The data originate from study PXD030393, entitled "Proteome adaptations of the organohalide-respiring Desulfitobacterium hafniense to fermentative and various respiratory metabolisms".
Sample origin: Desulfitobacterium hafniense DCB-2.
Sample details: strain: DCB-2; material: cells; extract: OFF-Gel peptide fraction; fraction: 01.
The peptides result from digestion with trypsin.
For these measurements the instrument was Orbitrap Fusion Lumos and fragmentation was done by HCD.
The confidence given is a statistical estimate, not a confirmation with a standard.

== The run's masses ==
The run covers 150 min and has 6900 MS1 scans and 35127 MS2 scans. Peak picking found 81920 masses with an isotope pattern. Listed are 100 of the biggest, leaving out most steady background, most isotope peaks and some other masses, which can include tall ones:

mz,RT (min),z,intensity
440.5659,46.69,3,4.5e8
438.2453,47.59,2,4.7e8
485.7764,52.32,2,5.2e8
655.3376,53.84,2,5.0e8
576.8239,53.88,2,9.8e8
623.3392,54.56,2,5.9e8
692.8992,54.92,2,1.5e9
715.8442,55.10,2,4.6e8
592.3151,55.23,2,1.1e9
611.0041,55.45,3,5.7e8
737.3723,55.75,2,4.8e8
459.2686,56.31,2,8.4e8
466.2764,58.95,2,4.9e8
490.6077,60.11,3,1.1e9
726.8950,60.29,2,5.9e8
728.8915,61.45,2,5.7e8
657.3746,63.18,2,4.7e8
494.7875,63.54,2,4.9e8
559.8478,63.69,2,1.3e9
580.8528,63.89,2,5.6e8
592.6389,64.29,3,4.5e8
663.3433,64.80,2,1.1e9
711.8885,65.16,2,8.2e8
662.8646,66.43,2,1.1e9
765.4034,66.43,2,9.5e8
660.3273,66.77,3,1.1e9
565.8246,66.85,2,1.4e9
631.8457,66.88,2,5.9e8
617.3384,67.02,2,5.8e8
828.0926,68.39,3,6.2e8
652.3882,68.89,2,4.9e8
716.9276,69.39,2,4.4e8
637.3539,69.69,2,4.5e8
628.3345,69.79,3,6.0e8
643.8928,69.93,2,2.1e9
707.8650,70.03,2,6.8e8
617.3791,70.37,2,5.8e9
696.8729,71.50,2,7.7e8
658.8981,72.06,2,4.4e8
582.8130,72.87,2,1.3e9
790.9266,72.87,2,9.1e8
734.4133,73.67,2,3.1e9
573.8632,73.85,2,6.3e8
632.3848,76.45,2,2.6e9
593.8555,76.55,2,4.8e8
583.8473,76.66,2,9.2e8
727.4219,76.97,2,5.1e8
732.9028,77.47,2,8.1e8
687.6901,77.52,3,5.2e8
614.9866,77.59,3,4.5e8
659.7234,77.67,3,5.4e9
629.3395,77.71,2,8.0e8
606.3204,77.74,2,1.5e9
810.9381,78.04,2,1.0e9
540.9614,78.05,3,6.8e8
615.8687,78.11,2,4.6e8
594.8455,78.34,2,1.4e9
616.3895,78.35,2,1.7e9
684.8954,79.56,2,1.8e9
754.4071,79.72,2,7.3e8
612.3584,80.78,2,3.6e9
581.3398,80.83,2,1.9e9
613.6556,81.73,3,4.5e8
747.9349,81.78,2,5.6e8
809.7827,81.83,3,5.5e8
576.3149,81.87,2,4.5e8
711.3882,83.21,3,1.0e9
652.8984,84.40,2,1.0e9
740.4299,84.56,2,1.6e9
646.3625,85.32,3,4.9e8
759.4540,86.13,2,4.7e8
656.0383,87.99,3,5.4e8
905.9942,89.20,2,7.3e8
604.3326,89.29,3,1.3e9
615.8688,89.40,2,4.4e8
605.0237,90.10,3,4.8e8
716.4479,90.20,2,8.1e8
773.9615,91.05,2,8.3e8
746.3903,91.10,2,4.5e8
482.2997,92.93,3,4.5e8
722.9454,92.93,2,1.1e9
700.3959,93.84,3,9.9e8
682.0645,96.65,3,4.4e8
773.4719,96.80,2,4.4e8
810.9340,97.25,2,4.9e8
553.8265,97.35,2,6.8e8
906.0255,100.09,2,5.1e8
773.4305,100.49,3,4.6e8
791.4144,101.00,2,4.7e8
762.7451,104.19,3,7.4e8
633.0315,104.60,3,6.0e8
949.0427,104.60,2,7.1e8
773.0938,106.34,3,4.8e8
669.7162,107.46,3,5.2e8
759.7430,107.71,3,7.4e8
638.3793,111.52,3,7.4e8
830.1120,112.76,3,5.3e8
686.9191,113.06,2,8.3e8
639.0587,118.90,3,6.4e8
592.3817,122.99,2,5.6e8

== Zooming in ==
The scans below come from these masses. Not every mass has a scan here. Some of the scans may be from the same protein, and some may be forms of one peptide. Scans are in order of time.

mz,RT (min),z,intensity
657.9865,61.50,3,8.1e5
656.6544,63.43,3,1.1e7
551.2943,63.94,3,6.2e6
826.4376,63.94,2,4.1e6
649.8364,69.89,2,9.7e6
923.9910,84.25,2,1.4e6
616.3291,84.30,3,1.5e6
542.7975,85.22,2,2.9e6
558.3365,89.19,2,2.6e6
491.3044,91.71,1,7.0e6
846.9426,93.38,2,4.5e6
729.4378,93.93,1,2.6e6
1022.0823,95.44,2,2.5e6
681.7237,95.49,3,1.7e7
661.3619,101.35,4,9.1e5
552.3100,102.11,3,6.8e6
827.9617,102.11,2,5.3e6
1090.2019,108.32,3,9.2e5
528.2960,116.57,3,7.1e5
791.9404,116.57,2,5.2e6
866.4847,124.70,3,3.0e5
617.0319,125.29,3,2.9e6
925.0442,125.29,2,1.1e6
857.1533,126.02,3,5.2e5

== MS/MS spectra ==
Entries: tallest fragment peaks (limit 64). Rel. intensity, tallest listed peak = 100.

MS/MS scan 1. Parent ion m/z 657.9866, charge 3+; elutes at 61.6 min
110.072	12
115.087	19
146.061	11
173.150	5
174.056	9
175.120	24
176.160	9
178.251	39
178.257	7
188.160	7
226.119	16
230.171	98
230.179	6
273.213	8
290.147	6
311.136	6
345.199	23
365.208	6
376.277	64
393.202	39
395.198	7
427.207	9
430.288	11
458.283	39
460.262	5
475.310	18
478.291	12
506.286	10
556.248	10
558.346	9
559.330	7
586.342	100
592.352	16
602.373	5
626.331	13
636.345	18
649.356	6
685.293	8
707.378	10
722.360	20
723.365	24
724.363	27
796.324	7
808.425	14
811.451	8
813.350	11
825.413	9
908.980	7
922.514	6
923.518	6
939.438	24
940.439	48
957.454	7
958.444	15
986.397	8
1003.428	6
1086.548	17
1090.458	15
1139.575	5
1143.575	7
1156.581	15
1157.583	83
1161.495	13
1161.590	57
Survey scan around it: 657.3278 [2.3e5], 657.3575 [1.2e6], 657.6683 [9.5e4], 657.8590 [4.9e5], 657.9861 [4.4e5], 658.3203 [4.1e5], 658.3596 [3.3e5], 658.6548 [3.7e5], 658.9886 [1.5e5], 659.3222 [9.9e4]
Best match: [TMT6plex]-DIQPQASW[Trp->Kynurenin]QEEHDR
Confidence: 0.90
Could also be: n/a
From: Single-stranded-DNA-specific exonuclease RecJ (Dhaf_3611, B8FQU1)
Peak annotations:
imm H 110.072
y1 175.120
cleaved tag 230.171
y2 290.147
b1 345.199
y3 427.207
a2 430.288
b2 458.283
y4 556.248
a3 558.346
b3 586.342
y5 685.293
y6-NH3 796.324
b5 811.451
y6 813.350
y7-NH3 986.397
y7 1003.428
y8 1090.458
y9 1161.495

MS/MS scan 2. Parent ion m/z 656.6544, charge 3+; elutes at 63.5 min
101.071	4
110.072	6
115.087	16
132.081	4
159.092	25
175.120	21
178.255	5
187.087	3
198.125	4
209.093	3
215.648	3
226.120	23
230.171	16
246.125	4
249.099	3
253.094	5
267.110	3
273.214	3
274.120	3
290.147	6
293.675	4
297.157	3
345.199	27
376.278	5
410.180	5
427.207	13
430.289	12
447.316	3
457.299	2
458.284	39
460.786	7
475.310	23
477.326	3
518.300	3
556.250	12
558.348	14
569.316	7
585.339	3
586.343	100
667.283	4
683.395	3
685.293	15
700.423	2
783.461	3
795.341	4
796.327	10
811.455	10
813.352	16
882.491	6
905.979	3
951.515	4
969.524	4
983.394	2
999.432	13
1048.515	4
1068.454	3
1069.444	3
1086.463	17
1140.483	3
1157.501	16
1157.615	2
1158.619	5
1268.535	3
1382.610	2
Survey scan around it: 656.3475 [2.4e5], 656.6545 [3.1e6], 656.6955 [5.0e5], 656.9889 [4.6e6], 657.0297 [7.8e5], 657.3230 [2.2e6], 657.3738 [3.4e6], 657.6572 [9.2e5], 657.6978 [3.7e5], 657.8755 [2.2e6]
Relative to scan 1, the neutral mass is about 4.00 Da lighter. Shared peaks include that scan's b3, b5, y1, y2, y3, y4, y5 and y6. Shifted by that mass: that scan's y7 to 999.432, y8 to 1086.463, y9 to 1157.501.
Best match: [TMT6plex]-DIQPQASWQEEHDR
Confidence: 0.99
Could also be: n/a
From: Single-stranded-DNA-specific exonuclease RecJ (Dhaf_3611, B8FQU1)
Peak annotations:
imm Q 101.071
imm H 110.072
imm W 159.092
y1 175.120
int. QP-CO 198.125
int. QP 226.120
cleaved tag 230.171
int. SW-CO 246.125
int. EH-H2O 249.099
int. HD 253.094
int. EH 267.110
int. SW 274.120
y2 290.147
int. PQA 297.157
b1 345.199
y3-NH3 410.180
y3 427.207
a2 430.289
b2 458.284
y4 556.250
a3 558.348
b3-NH3 569.316
b3 586.343
y5-H2O 667.283
b4 683.395
y5 685.293
a5 783.461
y6-H2O 795.341
y6-NH3 796.327
b5 811.455
y6 813.352
b6 882.491
b7-H2O 951.515
b7 969.524
y7 999.432
y8-H2O 1068.454
y8-NH3 1069.444
y8 1086.463
y9-NH3 1140.483
y9 1157.501
y10-NH3 1268.535
y11 1382.610

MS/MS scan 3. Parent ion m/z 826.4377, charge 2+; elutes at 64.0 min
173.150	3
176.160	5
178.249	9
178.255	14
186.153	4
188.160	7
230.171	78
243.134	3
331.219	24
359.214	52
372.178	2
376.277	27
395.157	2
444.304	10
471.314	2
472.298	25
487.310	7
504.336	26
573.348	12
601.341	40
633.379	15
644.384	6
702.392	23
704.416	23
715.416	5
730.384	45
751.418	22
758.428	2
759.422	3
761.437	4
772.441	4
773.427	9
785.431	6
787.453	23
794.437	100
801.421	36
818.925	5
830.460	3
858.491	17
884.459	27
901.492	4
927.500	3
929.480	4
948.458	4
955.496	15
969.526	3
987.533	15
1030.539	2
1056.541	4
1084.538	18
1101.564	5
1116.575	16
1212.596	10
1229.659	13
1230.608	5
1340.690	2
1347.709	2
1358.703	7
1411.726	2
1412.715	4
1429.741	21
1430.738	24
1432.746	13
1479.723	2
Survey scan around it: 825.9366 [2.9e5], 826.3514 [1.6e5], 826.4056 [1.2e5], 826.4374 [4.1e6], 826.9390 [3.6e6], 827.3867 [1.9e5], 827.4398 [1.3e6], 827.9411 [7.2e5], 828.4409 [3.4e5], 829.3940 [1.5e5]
Best match: [TMT6plex]-ELEEAM[Oxidation]AEQK[TMT6plex]
Confidence: 0.99
Could also be: n/a
From: MazG family protein (Dhaf_0134, B8FZC0)
Peak annotations:
cleaved tag 230.171
a1 331.219
b1 359.214
int. LEE 372.178
y1 376.277
a2 444.304
b2 472.298
y2-NH3 487.310
y2 504.336
a3 573.348
b3 601.341
y3 633.379
a4 702.392
y4 704.416
b4 730.384
a5 773.427
y5-CH4SO 787.453
precursor-CH4SO^2 794.437
b5 801.421
y6-CH4SO 858.491
b6-CH4SO 884.459
b6 948.458
b7-CH4SO 955.496
y7-CH4SO 987.533
b8-CH4SO 1084.538
y8-CH4SO 1116.575
b9-CH4SO 1212.596
y9-CH4SO 1229.659

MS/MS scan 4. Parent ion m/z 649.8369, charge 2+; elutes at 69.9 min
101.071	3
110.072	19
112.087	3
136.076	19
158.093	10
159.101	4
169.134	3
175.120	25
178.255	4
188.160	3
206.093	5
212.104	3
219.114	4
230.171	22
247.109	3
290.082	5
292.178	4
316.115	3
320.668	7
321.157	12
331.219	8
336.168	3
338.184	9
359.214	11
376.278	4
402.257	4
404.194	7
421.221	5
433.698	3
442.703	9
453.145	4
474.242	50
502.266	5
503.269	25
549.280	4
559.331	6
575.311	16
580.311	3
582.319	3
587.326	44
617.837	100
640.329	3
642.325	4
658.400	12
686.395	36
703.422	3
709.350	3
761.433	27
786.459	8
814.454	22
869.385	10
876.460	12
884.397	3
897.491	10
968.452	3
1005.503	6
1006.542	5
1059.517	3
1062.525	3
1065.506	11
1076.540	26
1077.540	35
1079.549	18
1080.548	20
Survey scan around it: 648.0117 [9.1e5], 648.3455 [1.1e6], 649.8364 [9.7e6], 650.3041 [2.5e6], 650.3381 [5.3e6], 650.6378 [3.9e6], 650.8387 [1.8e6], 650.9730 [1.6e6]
Best match: [TMT6plex]-EDLVQM[Oxidation]YR
Confidence: 0.99
Could also be: n/a
From: Single-stranded-DNA-specific exonuclease RecJ (Dhaf_3611, B8FQU1)
Peak annotations:
imm Q 101.071
imm R-NH3 112.087
imm Y 136.076
y1-NH3 158.093
y1 175.120
cleaved tag 230.171
y2-NH3 321.157
a1 331.219
y2 338.184
b1 359.214
y3-CH4SO 421.221
b2 474.242
y4-CH4SO 549.280
a3 559.331
b3 587.326
precursor-CH4SO^2 617.837
a4 658.400
b4 686.395
y6-CH4SO 761.433
a5 786.459
b5 814.454
y7-CH4SO 876.460
b6-CH4SO 897.491

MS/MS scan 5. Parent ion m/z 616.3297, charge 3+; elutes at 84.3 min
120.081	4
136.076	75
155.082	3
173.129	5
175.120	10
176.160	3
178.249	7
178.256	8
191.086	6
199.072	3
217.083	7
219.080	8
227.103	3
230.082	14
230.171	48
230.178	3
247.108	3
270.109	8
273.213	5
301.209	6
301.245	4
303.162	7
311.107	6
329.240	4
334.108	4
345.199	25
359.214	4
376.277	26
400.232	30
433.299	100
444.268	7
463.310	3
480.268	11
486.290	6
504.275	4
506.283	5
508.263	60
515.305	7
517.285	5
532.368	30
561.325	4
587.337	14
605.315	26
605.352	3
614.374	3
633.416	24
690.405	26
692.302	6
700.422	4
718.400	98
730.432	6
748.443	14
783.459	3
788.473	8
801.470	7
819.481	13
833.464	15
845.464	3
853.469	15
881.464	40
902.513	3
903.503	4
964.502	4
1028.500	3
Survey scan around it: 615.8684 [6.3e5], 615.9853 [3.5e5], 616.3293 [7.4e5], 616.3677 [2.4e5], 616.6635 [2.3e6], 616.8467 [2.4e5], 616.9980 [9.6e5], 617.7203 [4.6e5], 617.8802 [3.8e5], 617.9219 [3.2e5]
Best match: [TMT6plex]-DYPLYM[Oxidation]ADTVGK[TMT6plex]
Confidence: 0.99
Could also be: n/a
From: Single-stranded-DNA-specific exonuclease RecJ (Dhaf_3611, B8FQU1)
Peak annotations:
imm Y 136.076
int. M[Oxidation]A-CO 191.086
int. DT-H2O 199.072
int. DT 217.083
int. M[Oxidation]A 219.080
cleaved tag 230.171
int. YM[Oxidation] 311.107
int. M[Oxidation]AD 334.108
b1 345.199
y1 376.277
y2 433.299
a2 480.268
b2 508.263
y3 532.368
b3 605.315
y4 633.416
a4 690.405
b4 718.400
y5-H2O 730.432
y5 748.443
y6-H2O 801.470
y6 819.481
a5 853.469
b5 881.464
y7-CH4SO 902.513
b6-CH4SO 964.502
b6 1028.500

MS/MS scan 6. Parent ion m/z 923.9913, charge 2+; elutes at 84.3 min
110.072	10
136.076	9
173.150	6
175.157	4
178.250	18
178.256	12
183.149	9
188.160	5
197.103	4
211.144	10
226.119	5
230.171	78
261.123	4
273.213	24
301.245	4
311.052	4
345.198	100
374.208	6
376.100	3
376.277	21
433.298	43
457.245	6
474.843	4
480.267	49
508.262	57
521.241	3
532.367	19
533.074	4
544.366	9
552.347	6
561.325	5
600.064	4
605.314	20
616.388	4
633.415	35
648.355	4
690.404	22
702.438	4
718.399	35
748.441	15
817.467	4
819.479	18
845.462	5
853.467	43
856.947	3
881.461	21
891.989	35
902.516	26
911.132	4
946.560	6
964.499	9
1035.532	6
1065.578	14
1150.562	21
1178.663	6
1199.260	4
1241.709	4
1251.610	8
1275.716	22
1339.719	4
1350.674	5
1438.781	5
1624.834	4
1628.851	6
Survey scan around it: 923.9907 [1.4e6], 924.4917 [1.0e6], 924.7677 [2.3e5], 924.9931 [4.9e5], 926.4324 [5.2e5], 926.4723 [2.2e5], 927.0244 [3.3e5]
Same neutral mass as scan 5, at another charge and at about the same time. Recurring here: that scan's b4, b5, y1, y2, y3, y4, y5 and y6.
Best match: [TMT6plex]-DYPLYM[Oxidation]ADTVGK[TMT6plex]
Confidence: 0.99
Could also be: n/a
From: Single-stranded-DNA-specific exonuclease RecJ (Dhaf_3611, B8FQU1)
Peak annotations:
imm Y 136.076
int. PL-CO 183.149
int. PL 211.144
cleaved tag 230.171
int. YP 261.123
b1 345.198
int. YPL 374.208
y1 376.277
y2 433.298
a2 480.267
b2 508.262
int. PLYM[Oxidation] 521.241
y3 532.367
b3 605.314
y4-NH3 616.388
y4 633.415
a4 690.404
b4 718.399
y5 748.441
y6 819.479
a5 853.467
b5 881.461
precursor-CH4SO^2 891.989
y7-CH4SO 902.516
b6-CH4SO 964.499
b7-CH4SO 1035.532
y8-CH4SO 1065.578
b8-CH4SO 1150.562
y9-CH4SO 1178.663
b9-CH4SO 1251.610
y10-CH4SO 1275.716
y10 1339.719
b10-CH4SO 1350.674
y11-CH4SO 1438.781

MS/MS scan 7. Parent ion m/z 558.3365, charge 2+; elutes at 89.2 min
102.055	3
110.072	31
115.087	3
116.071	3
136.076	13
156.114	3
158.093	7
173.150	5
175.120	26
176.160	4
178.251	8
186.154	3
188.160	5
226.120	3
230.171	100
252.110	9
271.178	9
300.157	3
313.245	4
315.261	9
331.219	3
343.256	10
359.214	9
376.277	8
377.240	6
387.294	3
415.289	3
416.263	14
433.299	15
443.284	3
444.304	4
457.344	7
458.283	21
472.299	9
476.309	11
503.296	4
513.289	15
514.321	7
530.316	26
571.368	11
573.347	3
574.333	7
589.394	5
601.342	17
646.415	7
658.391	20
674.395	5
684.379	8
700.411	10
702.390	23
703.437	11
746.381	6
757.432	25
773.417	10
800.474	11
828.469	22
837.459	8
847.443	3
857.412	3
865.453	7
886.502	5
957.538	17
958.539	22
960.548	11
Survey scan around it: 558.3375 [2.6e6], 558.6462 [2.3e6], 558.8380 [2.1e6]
Best match: [TMT6plex]-LDLEGALR
Confidence: 0.99
Could also be: n/a
From: Single-stranded-DNA-specific exonuclease RecJ (Dhaf_3611, B8FQU1)
Peak annotations:
imm E 102.055
y1-NH3 158.093
y1 175.120
cleaved tag 230.171
y2-NH3 271.178
int. LEG 300.157
a1 315.261
b1 343.256
y4 416.263
b2 458.283
b3 571.368
y6 658.391
b4 700.411
b5 757.432
y7 773.417
a6 800.474
b6 828.469

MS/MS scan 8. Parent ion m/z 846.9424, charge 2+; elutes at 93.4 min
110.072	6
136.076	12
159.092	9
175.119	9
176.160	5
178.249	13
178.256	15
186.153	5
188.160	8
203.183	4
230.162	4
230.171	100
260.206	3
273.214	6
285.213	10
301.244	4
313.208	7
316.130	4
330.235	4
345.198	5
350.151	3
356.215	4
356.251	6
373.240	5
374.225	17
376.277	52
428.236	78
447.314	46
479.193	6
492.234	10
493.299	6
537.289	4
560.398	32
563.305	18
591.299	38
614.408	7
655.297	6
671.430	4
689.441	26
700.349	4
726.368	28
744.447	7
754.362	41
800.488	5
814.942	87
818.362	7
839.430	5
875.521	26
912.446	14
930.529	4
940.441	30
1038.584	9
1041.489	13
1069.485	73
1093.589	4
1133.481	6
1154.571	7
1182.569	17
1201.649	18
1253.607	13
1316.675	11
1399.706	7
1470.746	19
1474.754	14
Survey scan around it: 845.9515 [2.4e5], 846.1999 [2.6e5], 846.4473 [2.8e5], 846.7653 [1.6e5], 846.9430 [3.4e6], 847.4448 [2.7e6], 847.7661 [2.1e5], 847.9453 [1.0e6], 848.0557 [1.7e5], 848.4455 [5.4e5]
Best match: [TMT6plex]-M[Oxidation]DYYWEIAK[TMT6plex]
Confidence: 0.99
Could also be: n/a
From: MazG family protein (Dhaf_0134, B8FZC0)
Peak annotations:
imm Y 136.076
imm W 159.092
cleaved tag 230.171
y1 376.277
b2-CH4SO 428.236
y2 447.314
int. YWE 479.193
b2 492.234
y3 560.398
b3-CH4SO 591.299
b3 655.297
y4-H2O 671.430
y4 689.441
b4-CH4SO 754.362
precursor-CH4SO^2 814.942
b4 818.362
y5 875.521
b5-CH4SO 940.441
y6 1038.584
b6-CH4SO 1069.485
b6 1133.481
b7-CH4SO 1182.569
y7 1201.649
b8-CH4SO 1253.607
y8 1316.675

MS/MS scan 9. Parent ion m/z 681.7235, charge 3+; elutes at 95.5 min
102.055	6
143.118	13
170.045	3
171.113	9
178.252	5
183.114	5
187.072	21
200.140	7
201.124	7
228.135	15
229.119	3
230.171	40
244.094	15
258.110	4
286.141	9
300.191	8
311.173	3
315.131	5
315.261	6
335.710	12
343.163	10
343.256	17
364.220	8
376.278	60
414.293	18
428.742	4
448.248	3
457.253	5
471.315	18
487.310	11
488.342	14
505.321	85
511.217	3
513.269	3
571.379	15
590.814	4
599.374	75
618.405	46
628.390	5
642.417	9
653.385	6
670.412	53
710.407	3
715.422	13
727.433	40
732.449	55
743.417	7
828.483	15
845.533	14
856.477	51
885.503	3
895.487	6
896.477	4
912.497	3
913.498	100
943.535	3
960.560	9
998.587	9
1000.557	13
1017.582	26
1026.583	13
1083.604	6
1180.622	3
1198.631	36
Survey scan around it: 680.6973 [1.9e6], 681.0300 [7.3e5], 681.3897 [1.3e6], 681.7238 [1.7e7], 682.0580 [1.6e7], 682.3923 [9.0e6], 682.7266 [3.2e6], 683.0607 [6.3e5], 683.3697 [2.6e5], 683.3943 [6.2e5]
Best match: [TMT6plex]-LAGQAGEGLGDLNLEK[TMT6plex]
Confidence: 0.99
Could also be: n/a
From: MazG family protein (Dhaf_0134, B8FZC0)
Peak annotations:
imm E 102.055
int. GL-CO 143.118
int. GL 171.113
int. GE 187.072
int. LN-CO 200.140
int. DL-CO 201.124
int. LN 228.135
int. DL 229.119
cleaved tag 230.171
int. GEG 244.094
int. AGE 258.110
int. LGD 286.141
int. AGEG 315.131
a1 315.261
int. DLN 343.163
b1 343.256
y1 376.278
b2 414.293
b3 471.315
y2-H2O 487.310
y2 505.321
a4 571.379
b4 599.374
y3 618.405
a5 642.417
b5-NH3 653.385
b5 670.412
b6-NH3 710.407
y4-NH3 715.422
b6 727.433
y4 732.449
a7 828.483
y5 845.533
b7 856.477
a8 885.503
b8-H2O 895.487
b8-NH3 896.477
b8 913.498
y6-NH3 943.535
y6 960.560
a9 998.587
y7-NH3 1000.557
y7 1017.582
b9 1026.583
b10 1083.604
b11-H2O 1180.622
b11 1198.631

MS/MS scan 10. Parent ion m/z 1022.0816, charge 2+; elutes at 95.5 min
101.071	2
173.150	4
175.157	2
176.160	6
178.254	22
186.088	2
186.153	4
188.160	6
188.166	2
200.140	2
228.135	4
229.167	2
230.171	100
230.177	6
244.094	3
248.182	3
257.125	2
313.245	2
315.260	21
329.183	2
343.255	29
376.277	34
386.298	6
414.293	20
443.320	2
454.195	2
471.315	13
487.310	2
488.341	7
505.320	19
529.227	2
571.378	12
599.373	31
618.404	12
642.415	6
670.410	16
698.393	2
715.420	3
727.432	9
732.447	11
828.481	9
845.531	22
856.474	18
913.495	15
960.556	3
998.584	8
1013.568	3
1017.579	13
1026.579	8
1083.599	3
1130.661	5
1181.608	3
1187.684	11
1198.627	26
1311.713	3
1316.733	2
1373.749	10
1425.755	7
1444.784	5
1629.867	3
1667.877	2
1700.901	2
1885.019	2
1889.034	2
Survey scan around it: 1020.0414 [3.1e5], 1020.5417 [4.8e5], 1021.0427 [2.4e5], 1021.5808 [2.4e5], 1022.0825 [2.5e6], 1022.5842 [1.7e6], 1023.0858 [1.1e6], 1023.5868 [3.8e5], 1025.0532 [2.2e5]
Same neutral mass as scan 9, at another charge and at about the same time. Recurring here: that scan's b11, y1, y2, y3, y4, y5, y6 and y7.
Best match: [TMT6plex]-LAGQAGEGLGDLNLEK[TMT6plex]
Confidence: 0.99
Could also be: n/a
From: MazG family protein (Dhaf_0134, B8FZC0)
Peak annotations:
imm Q 101.071
int. GQ 186.088
int. LN-CO 200.140
int. LN 228.135
cleaved tag 230.171
int. GEG 244.094
int. AGQ 257.125
a1 315.260
b1 343.255
y1 376.277
a2 386.298
b2 414.293
a3 443.320
b3 471.315
y2-H2O 487.310
y2 505.320
a4 571.378
b4 599.373
y3 618.404
a5 642.415
b5 670.410
y4-NH3 715.420
b6 727.432
y4 732.447
a7 828.481
y5 845.531
b7 856.474
b8 913.495
y6 960.556
a9 998.584
precursor-NH3^2 1013.568
y7 1017.579
b9 1026.579
b10 1083.599
y8 1130.661
b11-NH3 1181.608
y9 1187.684
b11 1198.627
b12 1311.713
y10 1316.733
y11 1373.749
b13 1425.755
y12 1444.784
y14 1629.867
b15 1667.877
y15 1700.901

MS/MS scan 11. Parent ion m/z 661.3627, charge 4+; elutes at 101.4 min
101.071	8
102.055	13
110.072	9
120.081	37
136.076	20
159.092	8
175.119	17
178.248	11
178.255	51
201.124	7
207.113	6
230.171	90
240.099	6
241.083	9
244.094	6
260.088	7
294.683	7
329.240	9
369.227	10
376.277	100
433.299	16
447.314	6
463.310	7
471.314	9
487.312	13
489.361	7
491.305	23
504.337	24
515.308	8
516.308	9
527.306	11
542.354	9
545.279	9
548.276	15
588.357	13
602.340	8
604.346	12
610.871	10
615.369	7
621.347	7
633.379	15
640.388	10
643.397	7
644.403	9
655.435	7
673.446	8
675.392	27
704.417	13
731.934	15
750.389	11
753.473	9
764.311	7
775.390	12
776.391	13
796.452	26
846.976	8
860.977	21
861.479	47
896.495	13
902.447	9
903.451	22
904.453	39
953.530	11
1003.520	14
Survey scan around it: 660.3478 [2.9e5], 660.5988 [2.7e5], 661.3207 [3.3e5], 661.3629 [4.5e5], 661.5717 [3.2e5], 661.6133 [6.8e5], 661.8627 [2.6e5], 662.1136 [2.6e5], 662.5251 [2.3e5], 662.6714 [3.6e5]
Against scan 3, this peptide measures about 990.56 Da heavier. The peaks in common include that scan's y1, y2, y3 and y4.
Best match: [TMT6plex]-VYEELK[TMT6plex]ELEEAM[Oxidation]AEQK[TMT6plex]
Confidence: 0.99
Could also be: n/a
From: MazG family protein (Dhaf_0134, B8FZC0)
Peak annotations:
imm Q 101.071
imm E 102.055
imm Y 136.076
cleaved tag 230.171
b1 329.240
y1 376.277
y2-NH3 487.312
y2 504.337
b6^2 610.871
y3-H2O 615.369
b3 621.347
y3 633.379
b7^2 675.392
y4 704.417
b8^2 731.934
b4 750.389
b9^2 796.452
b10^2 860.977
b11^2 896.495

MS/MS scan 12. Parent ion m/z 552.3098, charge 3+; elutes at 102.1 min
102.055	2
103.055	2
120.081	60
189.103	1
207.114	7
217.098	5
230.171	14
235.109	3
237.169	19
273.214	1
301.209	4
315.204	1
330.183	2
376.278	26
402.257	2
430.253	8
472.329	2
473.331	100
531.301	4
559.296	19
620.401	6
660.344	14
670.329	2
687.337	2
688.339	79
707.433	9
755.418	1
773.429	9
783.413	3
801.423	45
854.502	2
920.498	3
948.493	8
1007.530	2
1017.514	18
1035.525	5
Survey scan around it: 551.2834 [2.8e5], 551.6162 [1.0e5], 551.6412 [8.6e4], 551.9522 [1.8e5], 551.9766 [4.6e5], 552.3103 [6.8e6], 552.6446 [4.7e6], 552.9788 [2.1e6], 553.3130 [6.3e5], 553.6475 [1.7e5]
Best match: [TMT6plex]-AEEELFSFPK[TMT6plex]
Confidence: 0.99
Could also be: n/a
From: MazG family protein (Dhaf_0134, B8FZC0)
Peak annotations:
imm E 102.055
imm F 120.081
int. FS-CO 207.114
int. FS-H2O 217.098
cleaved tag 230.171
int. FS 235.109
y2^2 237.169
a1 273.214
b1 301.209
y1 376.278
a2 402.257
b2 430.253
y2 473.331
a3 531.301
b3 559.296
y3 620.401
a4 660.344
b4-H2O 670.329
b4 688.339
y4 707.433
a5 773.429
b5-H2O 783.413
b5 801.423
y5 854.502
a6 920.498
b6 948.493
a7 1007.530
b7-H2O 1017.514
b7 1035.525

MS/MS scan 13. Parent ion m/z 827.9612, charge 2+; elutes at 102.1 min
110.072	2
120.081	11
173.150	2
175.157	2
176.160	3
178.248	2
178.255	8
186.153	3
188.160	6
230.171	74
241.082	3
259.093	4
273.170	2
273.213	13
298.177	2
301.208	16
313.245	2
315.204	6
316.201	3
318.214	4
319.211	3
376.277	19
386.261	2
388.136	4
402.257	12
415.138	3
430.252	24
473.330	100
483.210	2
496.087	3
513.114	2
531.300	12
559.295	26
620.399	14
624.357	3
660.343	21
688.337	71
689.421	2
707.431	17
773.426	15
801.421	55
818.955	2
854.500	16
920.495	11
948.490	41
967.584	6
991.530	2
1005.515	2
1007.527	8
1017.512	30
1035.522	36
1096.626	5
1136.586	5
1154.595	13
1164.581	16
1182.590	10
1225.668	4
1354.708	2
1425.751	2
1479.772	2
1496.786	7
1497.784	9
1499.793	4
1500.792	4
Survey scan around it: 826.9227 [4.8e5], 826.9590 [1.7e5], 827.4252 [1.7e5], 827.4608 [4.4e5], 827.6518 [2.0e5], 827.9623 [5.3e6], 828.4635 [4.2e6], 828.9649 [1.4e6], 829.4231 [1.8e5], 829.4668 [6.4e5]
Same neutral mass as scan 12, in a different charge state and at about the same time. The peaks in common include that scan's b5, b6, b7, y1, y2, y3, y4 and y5.
Best match: [TMT6plex]-AEEELFSFPK[TMT6plex]
Confidence: 0.99
Could also be: n/a
From: MazG family protein (Dhaf_0134, B8FZC0)
Peak annotations:
imm F 120.081
cleaved tag 230.171
int. EE-H2O 241.082
int. EE 259.093
a1 273.213
b1 301.208
y1 376.277
int. EEE 388.136
a2 402.257
b2 430.252
y2 473.330
a3 531.300
b3 559.295
y3 620.399
a4 660.343
b4 688.337
y4-H2O 689.421
y4 707.431
a5 773.426
b5 801.421
precursor-H2O^2 818.955
y5 854.500
a6 920.495
b6 948.490
y6 967.584
a7 1007.527
b7-H2O 1017.512
b7 1035.522
y7 1096.626
a8 1154.595
b8-H2O 1164.581
b8 1182.590
y8 1225.668
y9 1354.708

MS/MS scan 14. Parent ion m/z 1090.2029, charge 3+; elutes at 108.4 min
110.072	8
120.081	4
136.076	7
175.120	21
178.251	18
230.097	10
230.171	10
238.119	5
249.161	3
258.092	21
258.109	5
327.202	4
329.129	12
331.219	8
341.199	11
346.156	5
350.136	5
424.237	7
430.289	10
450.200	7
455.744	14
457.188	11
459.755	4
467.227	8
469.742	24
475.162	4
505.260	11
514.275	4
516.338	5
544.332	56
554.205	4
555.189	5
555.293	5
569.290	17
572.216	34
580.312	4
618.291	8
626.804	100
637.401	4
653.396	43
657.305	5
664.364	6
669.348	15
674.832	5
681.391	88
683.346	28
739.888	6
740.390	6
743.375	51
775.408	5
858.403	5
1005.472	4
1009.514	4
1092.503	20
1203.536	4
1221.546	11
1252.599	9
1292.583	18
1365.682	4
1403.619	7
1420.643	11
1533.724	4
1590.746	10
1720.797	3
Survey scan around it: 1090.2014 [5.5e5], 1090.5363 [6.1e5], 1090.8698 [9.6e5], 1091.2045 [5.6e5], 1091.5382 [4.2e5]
Best match: [TMT6plex]-TVNHPC[Carbamidomethyl]AQDLLAEGLQAESFDYLYER
Confidence: 0.99
Could also be: n/a
From: MazG family protein (Dhaf_0134, B8FZC0)
Peak annotations:
imm H 110.072
imm F 120.081
imm Y 136.076
y1 175.120
int. PC[Carbamidomethyl]-CO 230.097
cleaved tag 230.171
int. PC[Carbamidomethyl] 258.092
int. AEG 258.109
int. PC[Carbamidomethyl]A 329.129
b1 331.219
b4^2 341.199
int. SFD 350.136
b2 430.289
y3-NH3 450.200
int. PC[Carbamidomethyl]AQ 457.188
y3 467.227
b6^2 469.742
int. C[Carbamidomethyl]AQD 475.162
b7^2 505.260
a3 516.338
b3 544.332
b8^2 569.290
int. PC[Carbamidomethyl]AQD 572.216
y4 580.312
b9-NH3^2 618.291
b9^2 626.804
a4 653.396
b4-NH3 664.364
b10-NH3^2 674.832
b4 681.391
b10^2 683.346
b11^2 739.888
b11^2 13C 740.390
y5 743.375
b12^2 775.408
y6 858.403
y7 1005.472
b7 1009.514
y8 1092.503
y9-H2O 1203.536
y9 1221.546
b9 1252.599
y10 1292.583
b10 1365.682
y11-NH3 1403.619
y11 1420.643
y12 1533.724
y13 1590.746

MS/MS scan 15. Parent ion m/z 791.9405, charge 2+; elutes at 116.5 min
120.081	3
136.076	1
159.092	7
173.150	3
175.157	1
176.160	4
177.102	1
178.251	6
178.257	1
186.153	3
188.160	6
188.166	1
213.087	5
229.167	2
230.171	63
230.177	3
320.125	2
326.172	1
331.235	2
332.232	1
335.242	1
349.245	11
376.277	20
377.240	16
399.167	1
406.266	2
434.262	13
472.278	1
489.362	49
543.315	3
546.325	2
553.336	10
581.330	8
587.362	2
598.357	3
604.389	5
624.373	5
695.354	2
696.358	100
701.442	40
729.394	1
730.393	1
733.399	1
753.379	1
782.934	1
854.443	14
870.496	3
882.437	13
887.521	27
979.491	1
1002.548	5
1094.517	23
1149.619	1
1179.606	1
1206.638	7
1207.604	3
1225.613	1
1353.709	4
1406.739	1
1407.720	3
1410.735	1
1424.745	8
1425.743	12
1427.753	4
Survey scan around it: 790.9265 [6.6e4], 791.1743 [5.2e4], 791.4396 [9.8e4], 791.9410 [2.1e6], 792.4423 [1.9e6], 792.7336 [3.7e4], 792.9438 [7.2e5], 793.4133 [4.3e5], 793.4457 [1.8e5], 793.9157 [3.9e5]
Best match: [TMT6plex]-FGFDWPDLK[TMT6plex]
Confidence: 0.99
Could also be: n/a
From: MazG family protein (Dhaf_0134, B8FZC0)
Peak annotations:
imm F 120.081
imm W 159.092
int. PD 213.087
cleaved tag 230.171
int. GFD 320.125
int. PDL 326.172
a1 349.245
y1 376.277
b1 377.240
int. DWP 399.167
a2 406.266
b2 434.262
y2 489.362
a3 553.336
b3 581.330
y3-NH3 587.362
y3 604.389
b4 696.358
y4 701.442
precursor-H2O^2 782.934
a5 854.443
y5-NH3 870.496
b5 882.437
y5 887.521
b6 979.491
y6 1002.548
b7 1094.517
y7 1149.619
a8 1179.606
y8 1206.638
b8 1207.604

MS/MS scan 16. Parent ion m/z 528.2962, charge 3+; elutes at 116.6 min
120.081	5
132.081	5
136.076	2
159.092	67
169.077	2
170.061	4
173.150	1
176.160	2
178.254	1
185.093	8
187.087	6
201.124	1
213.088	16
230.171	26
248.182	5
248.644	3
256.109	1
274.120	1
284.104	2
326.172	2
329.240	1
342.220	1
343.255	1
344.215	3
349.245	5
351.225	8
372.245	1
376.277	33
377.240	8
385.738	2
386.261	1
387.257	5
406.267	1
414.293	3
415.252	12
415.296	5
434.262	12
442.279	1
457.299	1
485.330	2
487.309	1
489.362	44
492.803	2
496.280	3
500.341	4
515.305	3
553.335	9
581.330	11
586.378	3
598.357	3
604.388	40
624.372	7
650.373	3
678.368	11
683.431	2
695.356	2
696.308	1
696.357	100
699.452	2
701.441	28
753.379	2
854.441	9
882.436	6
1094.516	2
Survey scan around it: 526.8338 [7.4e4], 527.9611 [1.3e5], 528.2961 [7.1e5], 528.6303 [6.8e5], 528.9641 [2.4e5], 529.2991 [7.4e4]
Same neutral mass as scan 15, at another charge and at about the same time. The peaks in common include scan 15's b3, b4, b5, b7, y1, y2, y3 and y4.
Best match: [TMT6plex]-FGFDWPDLK[TMT6plex]
Confidence: 0.99
Could also be: n/a
From: MazG family protein (Dhaf_0134, B8FZC0)
Peak annotations:
imm F 120.081
imm W 159.092
int. PD-CO 185.093
int. PD 213.088
cleaved tag 230.171
int. PDL 326.172
y4-H2O^2 342.220
a1 349.245
y4^2 351.225
y1 376.277
b1 377.240
a2 406.267
b2 434.262
y2 489.362
a3 553.335
b3 581.330
y3-H2O 586.378
y3 604.388
y4-H2O 683.431
b4 696.357
y4 701.441
a5 854.441
b5 882.436
b7 1094.516

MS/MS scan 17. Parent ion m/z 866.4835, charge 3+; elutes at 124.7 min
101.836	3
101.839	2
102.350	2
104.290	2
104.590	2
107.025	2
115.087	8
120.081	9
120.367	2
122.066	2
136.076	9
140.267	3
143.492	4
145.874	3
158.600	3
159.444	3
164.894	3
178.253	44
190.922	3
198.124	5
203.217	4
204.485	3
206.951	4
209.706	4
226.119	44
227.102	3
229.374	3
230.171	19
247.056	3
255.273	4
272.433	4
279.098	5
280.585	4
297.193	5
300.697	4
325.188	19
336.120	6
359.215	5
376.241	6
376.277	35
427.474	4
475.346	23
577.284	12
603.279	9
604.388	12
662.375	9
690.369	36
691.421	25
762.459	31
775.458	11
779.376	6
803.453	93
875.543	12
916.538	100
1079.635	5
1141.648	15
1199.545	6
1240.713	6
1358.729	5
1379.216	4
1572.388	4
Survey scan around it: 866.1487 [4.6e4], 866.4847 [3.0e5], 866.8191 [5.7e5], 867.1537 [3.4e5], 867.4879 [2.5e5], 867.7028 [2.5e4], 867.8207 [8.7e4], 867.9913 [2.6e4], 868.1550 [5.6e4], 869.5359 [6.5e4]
Best match: [TMT6plex]-EW[Dioxidation]LIIPQVYDGFIASEVK[TMT6plex]
Confidence: 0.90
Could also be: n/a
From: MazG family protein (Dhaf_0134, B8FZC0)
Peak annotations:
imm F 120.081
imm Y 136.076
int. PQ-CO 198.124
int. PQ 226.119
cleaved tag 230.171
int. YD 279.098
int. PQV 325.188
int. YDG 336.120
b1 359.215
y1 376.277
y2 475.346
b2 577.284
int. PQVYD 603.279
y3 604.388
a3 662.375
b3 690.369
y4 691.421
y5 762.459
a4 775.458
b4 803.453
y6 875.543
b5 916.538
y8 1079.635
b7 1141.648
b8 1240.713

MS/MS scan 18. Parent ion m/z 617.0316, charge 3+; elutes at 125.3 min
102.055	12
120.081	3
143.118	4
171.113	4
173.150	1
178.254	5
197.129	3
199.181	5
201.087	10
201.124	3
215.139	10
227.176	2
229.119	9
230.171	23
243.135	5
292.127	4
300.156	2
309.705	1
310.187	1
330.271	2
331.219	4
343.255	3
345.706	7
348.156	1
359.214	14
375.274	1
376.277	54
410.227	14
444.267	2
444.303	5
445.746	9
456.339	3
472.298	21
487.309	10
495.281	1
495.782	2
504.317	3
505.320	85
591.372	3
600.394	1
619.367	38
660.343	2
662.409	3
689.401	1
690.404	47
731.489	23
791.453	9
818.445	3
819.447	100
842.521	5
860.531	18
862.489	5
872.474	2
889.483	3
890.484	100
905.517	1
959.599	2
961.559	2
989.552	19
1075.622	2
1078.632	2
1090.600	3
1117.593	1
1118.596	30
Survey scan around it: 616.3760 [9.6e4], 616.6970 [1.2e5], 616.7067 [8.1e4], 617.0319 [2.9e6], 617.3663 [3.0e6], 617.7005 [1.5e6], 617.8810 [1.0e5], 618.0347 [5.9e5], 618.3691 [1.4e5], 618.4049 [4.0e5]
Best match: [TMT6plex]-EIFAEAVEILEK[TMT6plex]
Confidence: 0.99
Could also be: n/a
From: Single-stranded-DNA-specific exonuclease RecJ (Dhaf_3611, B8FQU1)
Peak annotations:
imm E 102.055
imm F 120.081
int. AV-CO 143.118
int. AV 171.113
int. IL-CO 199.181
int. AE 201.087
int. VE-CO 201.124
int. EI-CO 215.139
int. IL 227.176
int. VE 229.119
cleaved tag 230.171
int. EI 243.135
int. EAV 300.156
y3^2 309.705
a1 331.219
int. FAE 348.156
b1 359.214
y1 376.277
a2 444.303
b2 472.298
y2-H2O 487.309
y2 505.320
a3 591.372
y3-H2O 600.394
b3 619.367
a4 662.409
y10^2 689.401
b4 690.404
y4 731.489
a5 791.453
b5 819.447
y5-H2O 842.521
y5 860.531
a6 862.489
b6-H2O 872.474
b6 890.484
y6 959.599
a7 961.559
b7 989.552
a8 1090.600
b8 1118.596

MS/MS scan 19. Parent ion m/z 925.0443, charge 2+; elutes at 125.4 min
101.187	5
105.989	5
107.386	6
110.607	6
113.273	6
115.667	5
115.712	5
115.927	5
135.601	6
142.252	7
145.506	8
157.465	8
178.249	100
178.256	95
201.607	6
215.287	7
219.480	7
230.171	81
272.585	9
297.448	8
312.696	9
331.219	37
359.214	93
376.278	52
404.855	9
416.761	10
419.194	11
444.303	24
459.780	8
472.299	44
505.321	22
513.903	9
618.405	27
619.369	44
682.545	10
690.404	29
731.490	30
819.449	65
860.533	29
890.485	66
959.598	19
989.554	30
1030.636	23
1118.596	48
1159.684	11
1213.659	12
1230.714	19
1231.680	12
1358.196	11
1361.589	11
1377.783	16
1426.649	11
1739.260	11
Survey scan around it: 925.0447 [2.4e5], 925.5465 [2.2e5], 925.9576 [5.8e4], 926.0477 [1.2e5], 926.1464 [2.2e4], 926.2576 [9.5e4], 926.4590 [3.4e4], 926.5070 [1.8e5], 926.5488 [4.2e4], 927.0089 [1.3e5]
The same neutral mass as scan 18, in a different charge state and at about the same time. The peaks in common include that scan's b6, b7, b8, y1, y2, y4, y5 and y6.
Best match: [TMT6plex]-EIFAEAVEILEK[TMT6plex]
Confidence: 0.99
Could also be: n/a
From: Single-stranded-DNA-specific exonuclease RecJ (Dhaf_3611, B8FQU1)
Peak annotations:
cleaved tag 230.171
a1 331.219
b1 359.214
y1 376.278
int. FAEA 419.194
a2 444.303
b2 472.299
y2 505.321
y3 618.405
b3 619.369
b4 690.404
y4 731.490
b5 819.449
y5 860.533
b6 890.485
y6 959.598
b7 989.554
y7 1030.636
b8 1118.596
y8 1159.684
y9 1230.714
b9 1231.680
y10 1377.783

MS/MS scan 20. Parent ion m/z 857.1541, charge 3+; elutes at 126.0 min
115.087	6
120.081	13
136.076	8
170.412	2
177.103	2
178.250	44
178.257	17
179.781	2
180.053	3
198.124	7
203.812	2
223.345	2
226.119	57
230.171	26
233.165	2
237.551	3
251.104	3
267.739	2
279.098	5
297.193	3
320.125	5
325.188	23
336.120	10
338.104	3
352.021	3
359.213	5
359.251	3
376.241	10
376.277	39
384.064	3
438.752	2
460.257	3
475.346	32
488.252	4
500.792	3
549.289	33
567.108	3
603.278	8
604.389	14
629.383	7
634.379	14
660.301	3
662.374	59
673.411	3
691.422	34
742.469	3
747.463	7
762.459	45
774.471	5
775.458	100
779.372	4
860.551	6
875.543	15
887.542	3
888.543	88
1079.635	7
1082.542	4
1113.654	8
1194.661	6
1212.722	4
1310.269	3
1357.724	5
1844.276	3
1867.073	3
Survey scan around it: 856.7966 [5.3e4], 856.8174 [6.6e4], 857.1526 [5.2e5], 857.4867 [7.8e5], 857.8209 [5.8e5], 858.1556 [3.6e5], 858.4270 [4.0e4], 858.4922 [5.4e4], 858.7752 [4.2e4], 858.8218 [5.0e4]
Compared with scan 17, this peptide measures about 27.99 Da lighter. Shared peaks include scan 17's b1, y1, y2, y3, y4, y5, y6 and y8. Moved by the same mass: that scan's b2 to 549.289, b3 to 662.374, b4 to 775.458, b5 to 888.543, b7 to 1113.654.
Best match: [TMT6plex]-EW[Trp->Kynurenin]LIIPQVYDGFIASEVK[TMT6plex]
Confidence: 0.90
Could also be: n/a
From: MazG family protein (Dhaf_0134, B8FZC0)
Peak annotations:
imm F 120.081
imm Y 136.076
int. PQ-CO 198.124
int. PQ 226.119
cleaved tag 230.171
int. YD-CO 251.104
int. YD 279.098
int. DGF 320.125
int. PQV 325.188
int. YDG 336.120
b1 359.213
y1-NH3 359.251
y1 376.277
y2 475.346
int. PQVY 488.252
b2 549.289
int. PQVYD 603.278
y3 604.389
a3 634.379
int. PQVYDG 660.301
b3 662.374
y4-H2O 673.411
y4 691.422
a4 747.463
y5 762.459
b4 775.458
a5 860.551
y6 875.543
b5 888.543
y8 1079.635
b7 1113.654
y9 1194.661
b8 1212.722
y10 1357.724

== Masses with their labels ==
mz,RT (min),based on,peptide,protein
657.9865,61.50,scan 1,[TMT6plex]-DIQPQASW[Trp->Kynurenin]QEEHDR,Single-stranded-DNA-specific exonuclease RecJ (B8FQU1)
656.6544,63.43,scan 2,[TMT6plex]-DIQPQASWQEEHDR,Single-stranded-DNA-specific exonuclease RecJ (B8FQU1)
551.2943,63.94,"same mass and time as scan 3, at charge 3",[TMT6plex]-ELEEAM[Oxidation]AEQK[TMT6plex],MazG family protein (B8FZC0)
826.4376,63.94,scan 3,[TMT6plex]-ELEEAM[Oxidation]AEQK[TMT6plex],MazG family protein (B8FZC0)
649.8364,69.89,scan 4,[TMT6plex]-EDLVQM[Oxidation]YR,Single-stranded-DNA-specific exonuclease RecJ (B8FQU1)
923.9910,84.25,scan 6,[TMT6plex]-DYPLYM[Oxidation]ADTVGK[TMT6plex],Single-stranded-DNA-specific exonuclease RecJ (B8FQU1)
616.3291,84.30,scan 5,[TMT6plex]-DYPLYM[Oxidation]ADTVGK[TMT6plex],Single-stranded-DNA-specific exonuclease RecJ (B8FQU1)
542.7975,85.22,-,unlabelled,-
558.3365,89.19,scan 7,[TMT6plex]-LDLEGALR,Single-stranded-DNA-specific exonuclease RecJ (B8FQU1)
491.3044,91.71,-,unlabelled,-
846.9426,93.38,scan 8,[TMT6plex]-M[Oxidation]DYYWEIAK[TMT6plex],MazG family protein (B8FZC0)
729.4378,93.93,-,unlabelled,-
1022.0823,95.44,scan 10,[TMT6plex]-LAGQAGEGLGDLNLEK[TMT6plex],MazG family protein (B8FZC0)
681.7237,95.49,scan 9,[TMT6plex]-LAGQAGEGLGDLNLEK[TMT6plex],MazG family protein (B8FZC0)
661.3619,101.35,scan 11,[TMT6plex]-VYEELK[TMT6plex]ELEEAM[Oxidation]AEQK[TMT6plex],MazG family protein (B8FZC0)
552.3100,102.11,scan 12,[TMT6plex]-AEEELFSFPK[TMT6plex],MazG family protein (B8FZC0)
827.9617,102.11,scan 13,[TMT6plex]-AEEELFSFPK[TMT6plex],MazG family protein (B8FZC0)
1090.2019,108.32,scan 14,[TMT6plex]-TVNHPC[Carbamidomethyl]AQDLLAEGLQAESFDYLYER,MazG family protein (B8FZC0)
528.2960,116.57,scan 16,[TMT6plex]-FGFDWPDLK[TMT6plex],MazG family protein (B8FZC0)
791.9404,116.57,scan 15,[TMT6plex]-FGFDWPDLK[TMT6plex],MazG family protein (B8FZC0)
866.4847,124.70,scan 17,[TMT6plex]-EW[Dioxidation]LIIPQVYDGFIASEVK[TMT6plex],MazG family protein (B8FZC0)
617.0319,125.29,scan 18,[TMT6plex]-EIFAEAVEILEK[TMT6plex],Single-stranded-DNA-specific exonuclease RecJ (B8FQU1)
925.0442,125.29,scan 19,[TMT6plex]-EIFAEAVEILEK[TMT6plex],Single-stranded-DNA-specific exonuclease RecJ (B8FQU1)
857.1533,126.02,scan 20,[TMT6plex]-EW[Trp->Kynurenin]LIIPQVYDGFIASEVK[TMT6plex],MazG family protein (B8FZC0)

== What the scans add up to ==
- Scans 1, 2, 4, 5, 6, 7, 18 and 19: 5 peptides of Single-stranded-DNA-specific exonuclease RecJ (Dhaf_3611, B8FQU1). These scans cover residues 337-348, 495-506, 564-577, 696-703 and 761-768 of its 801 residues.
- Scans 3, 8, 9, 10, 11, 12, 13, 14, 15, 16, 17 and 20: 8 peptides of MazG family protein (Dhaf_0134, B8FZC0). These scans cover residues 36-61, 155-172, 350-359, 377-385, 391-406 and 451-475 of its 493 residues.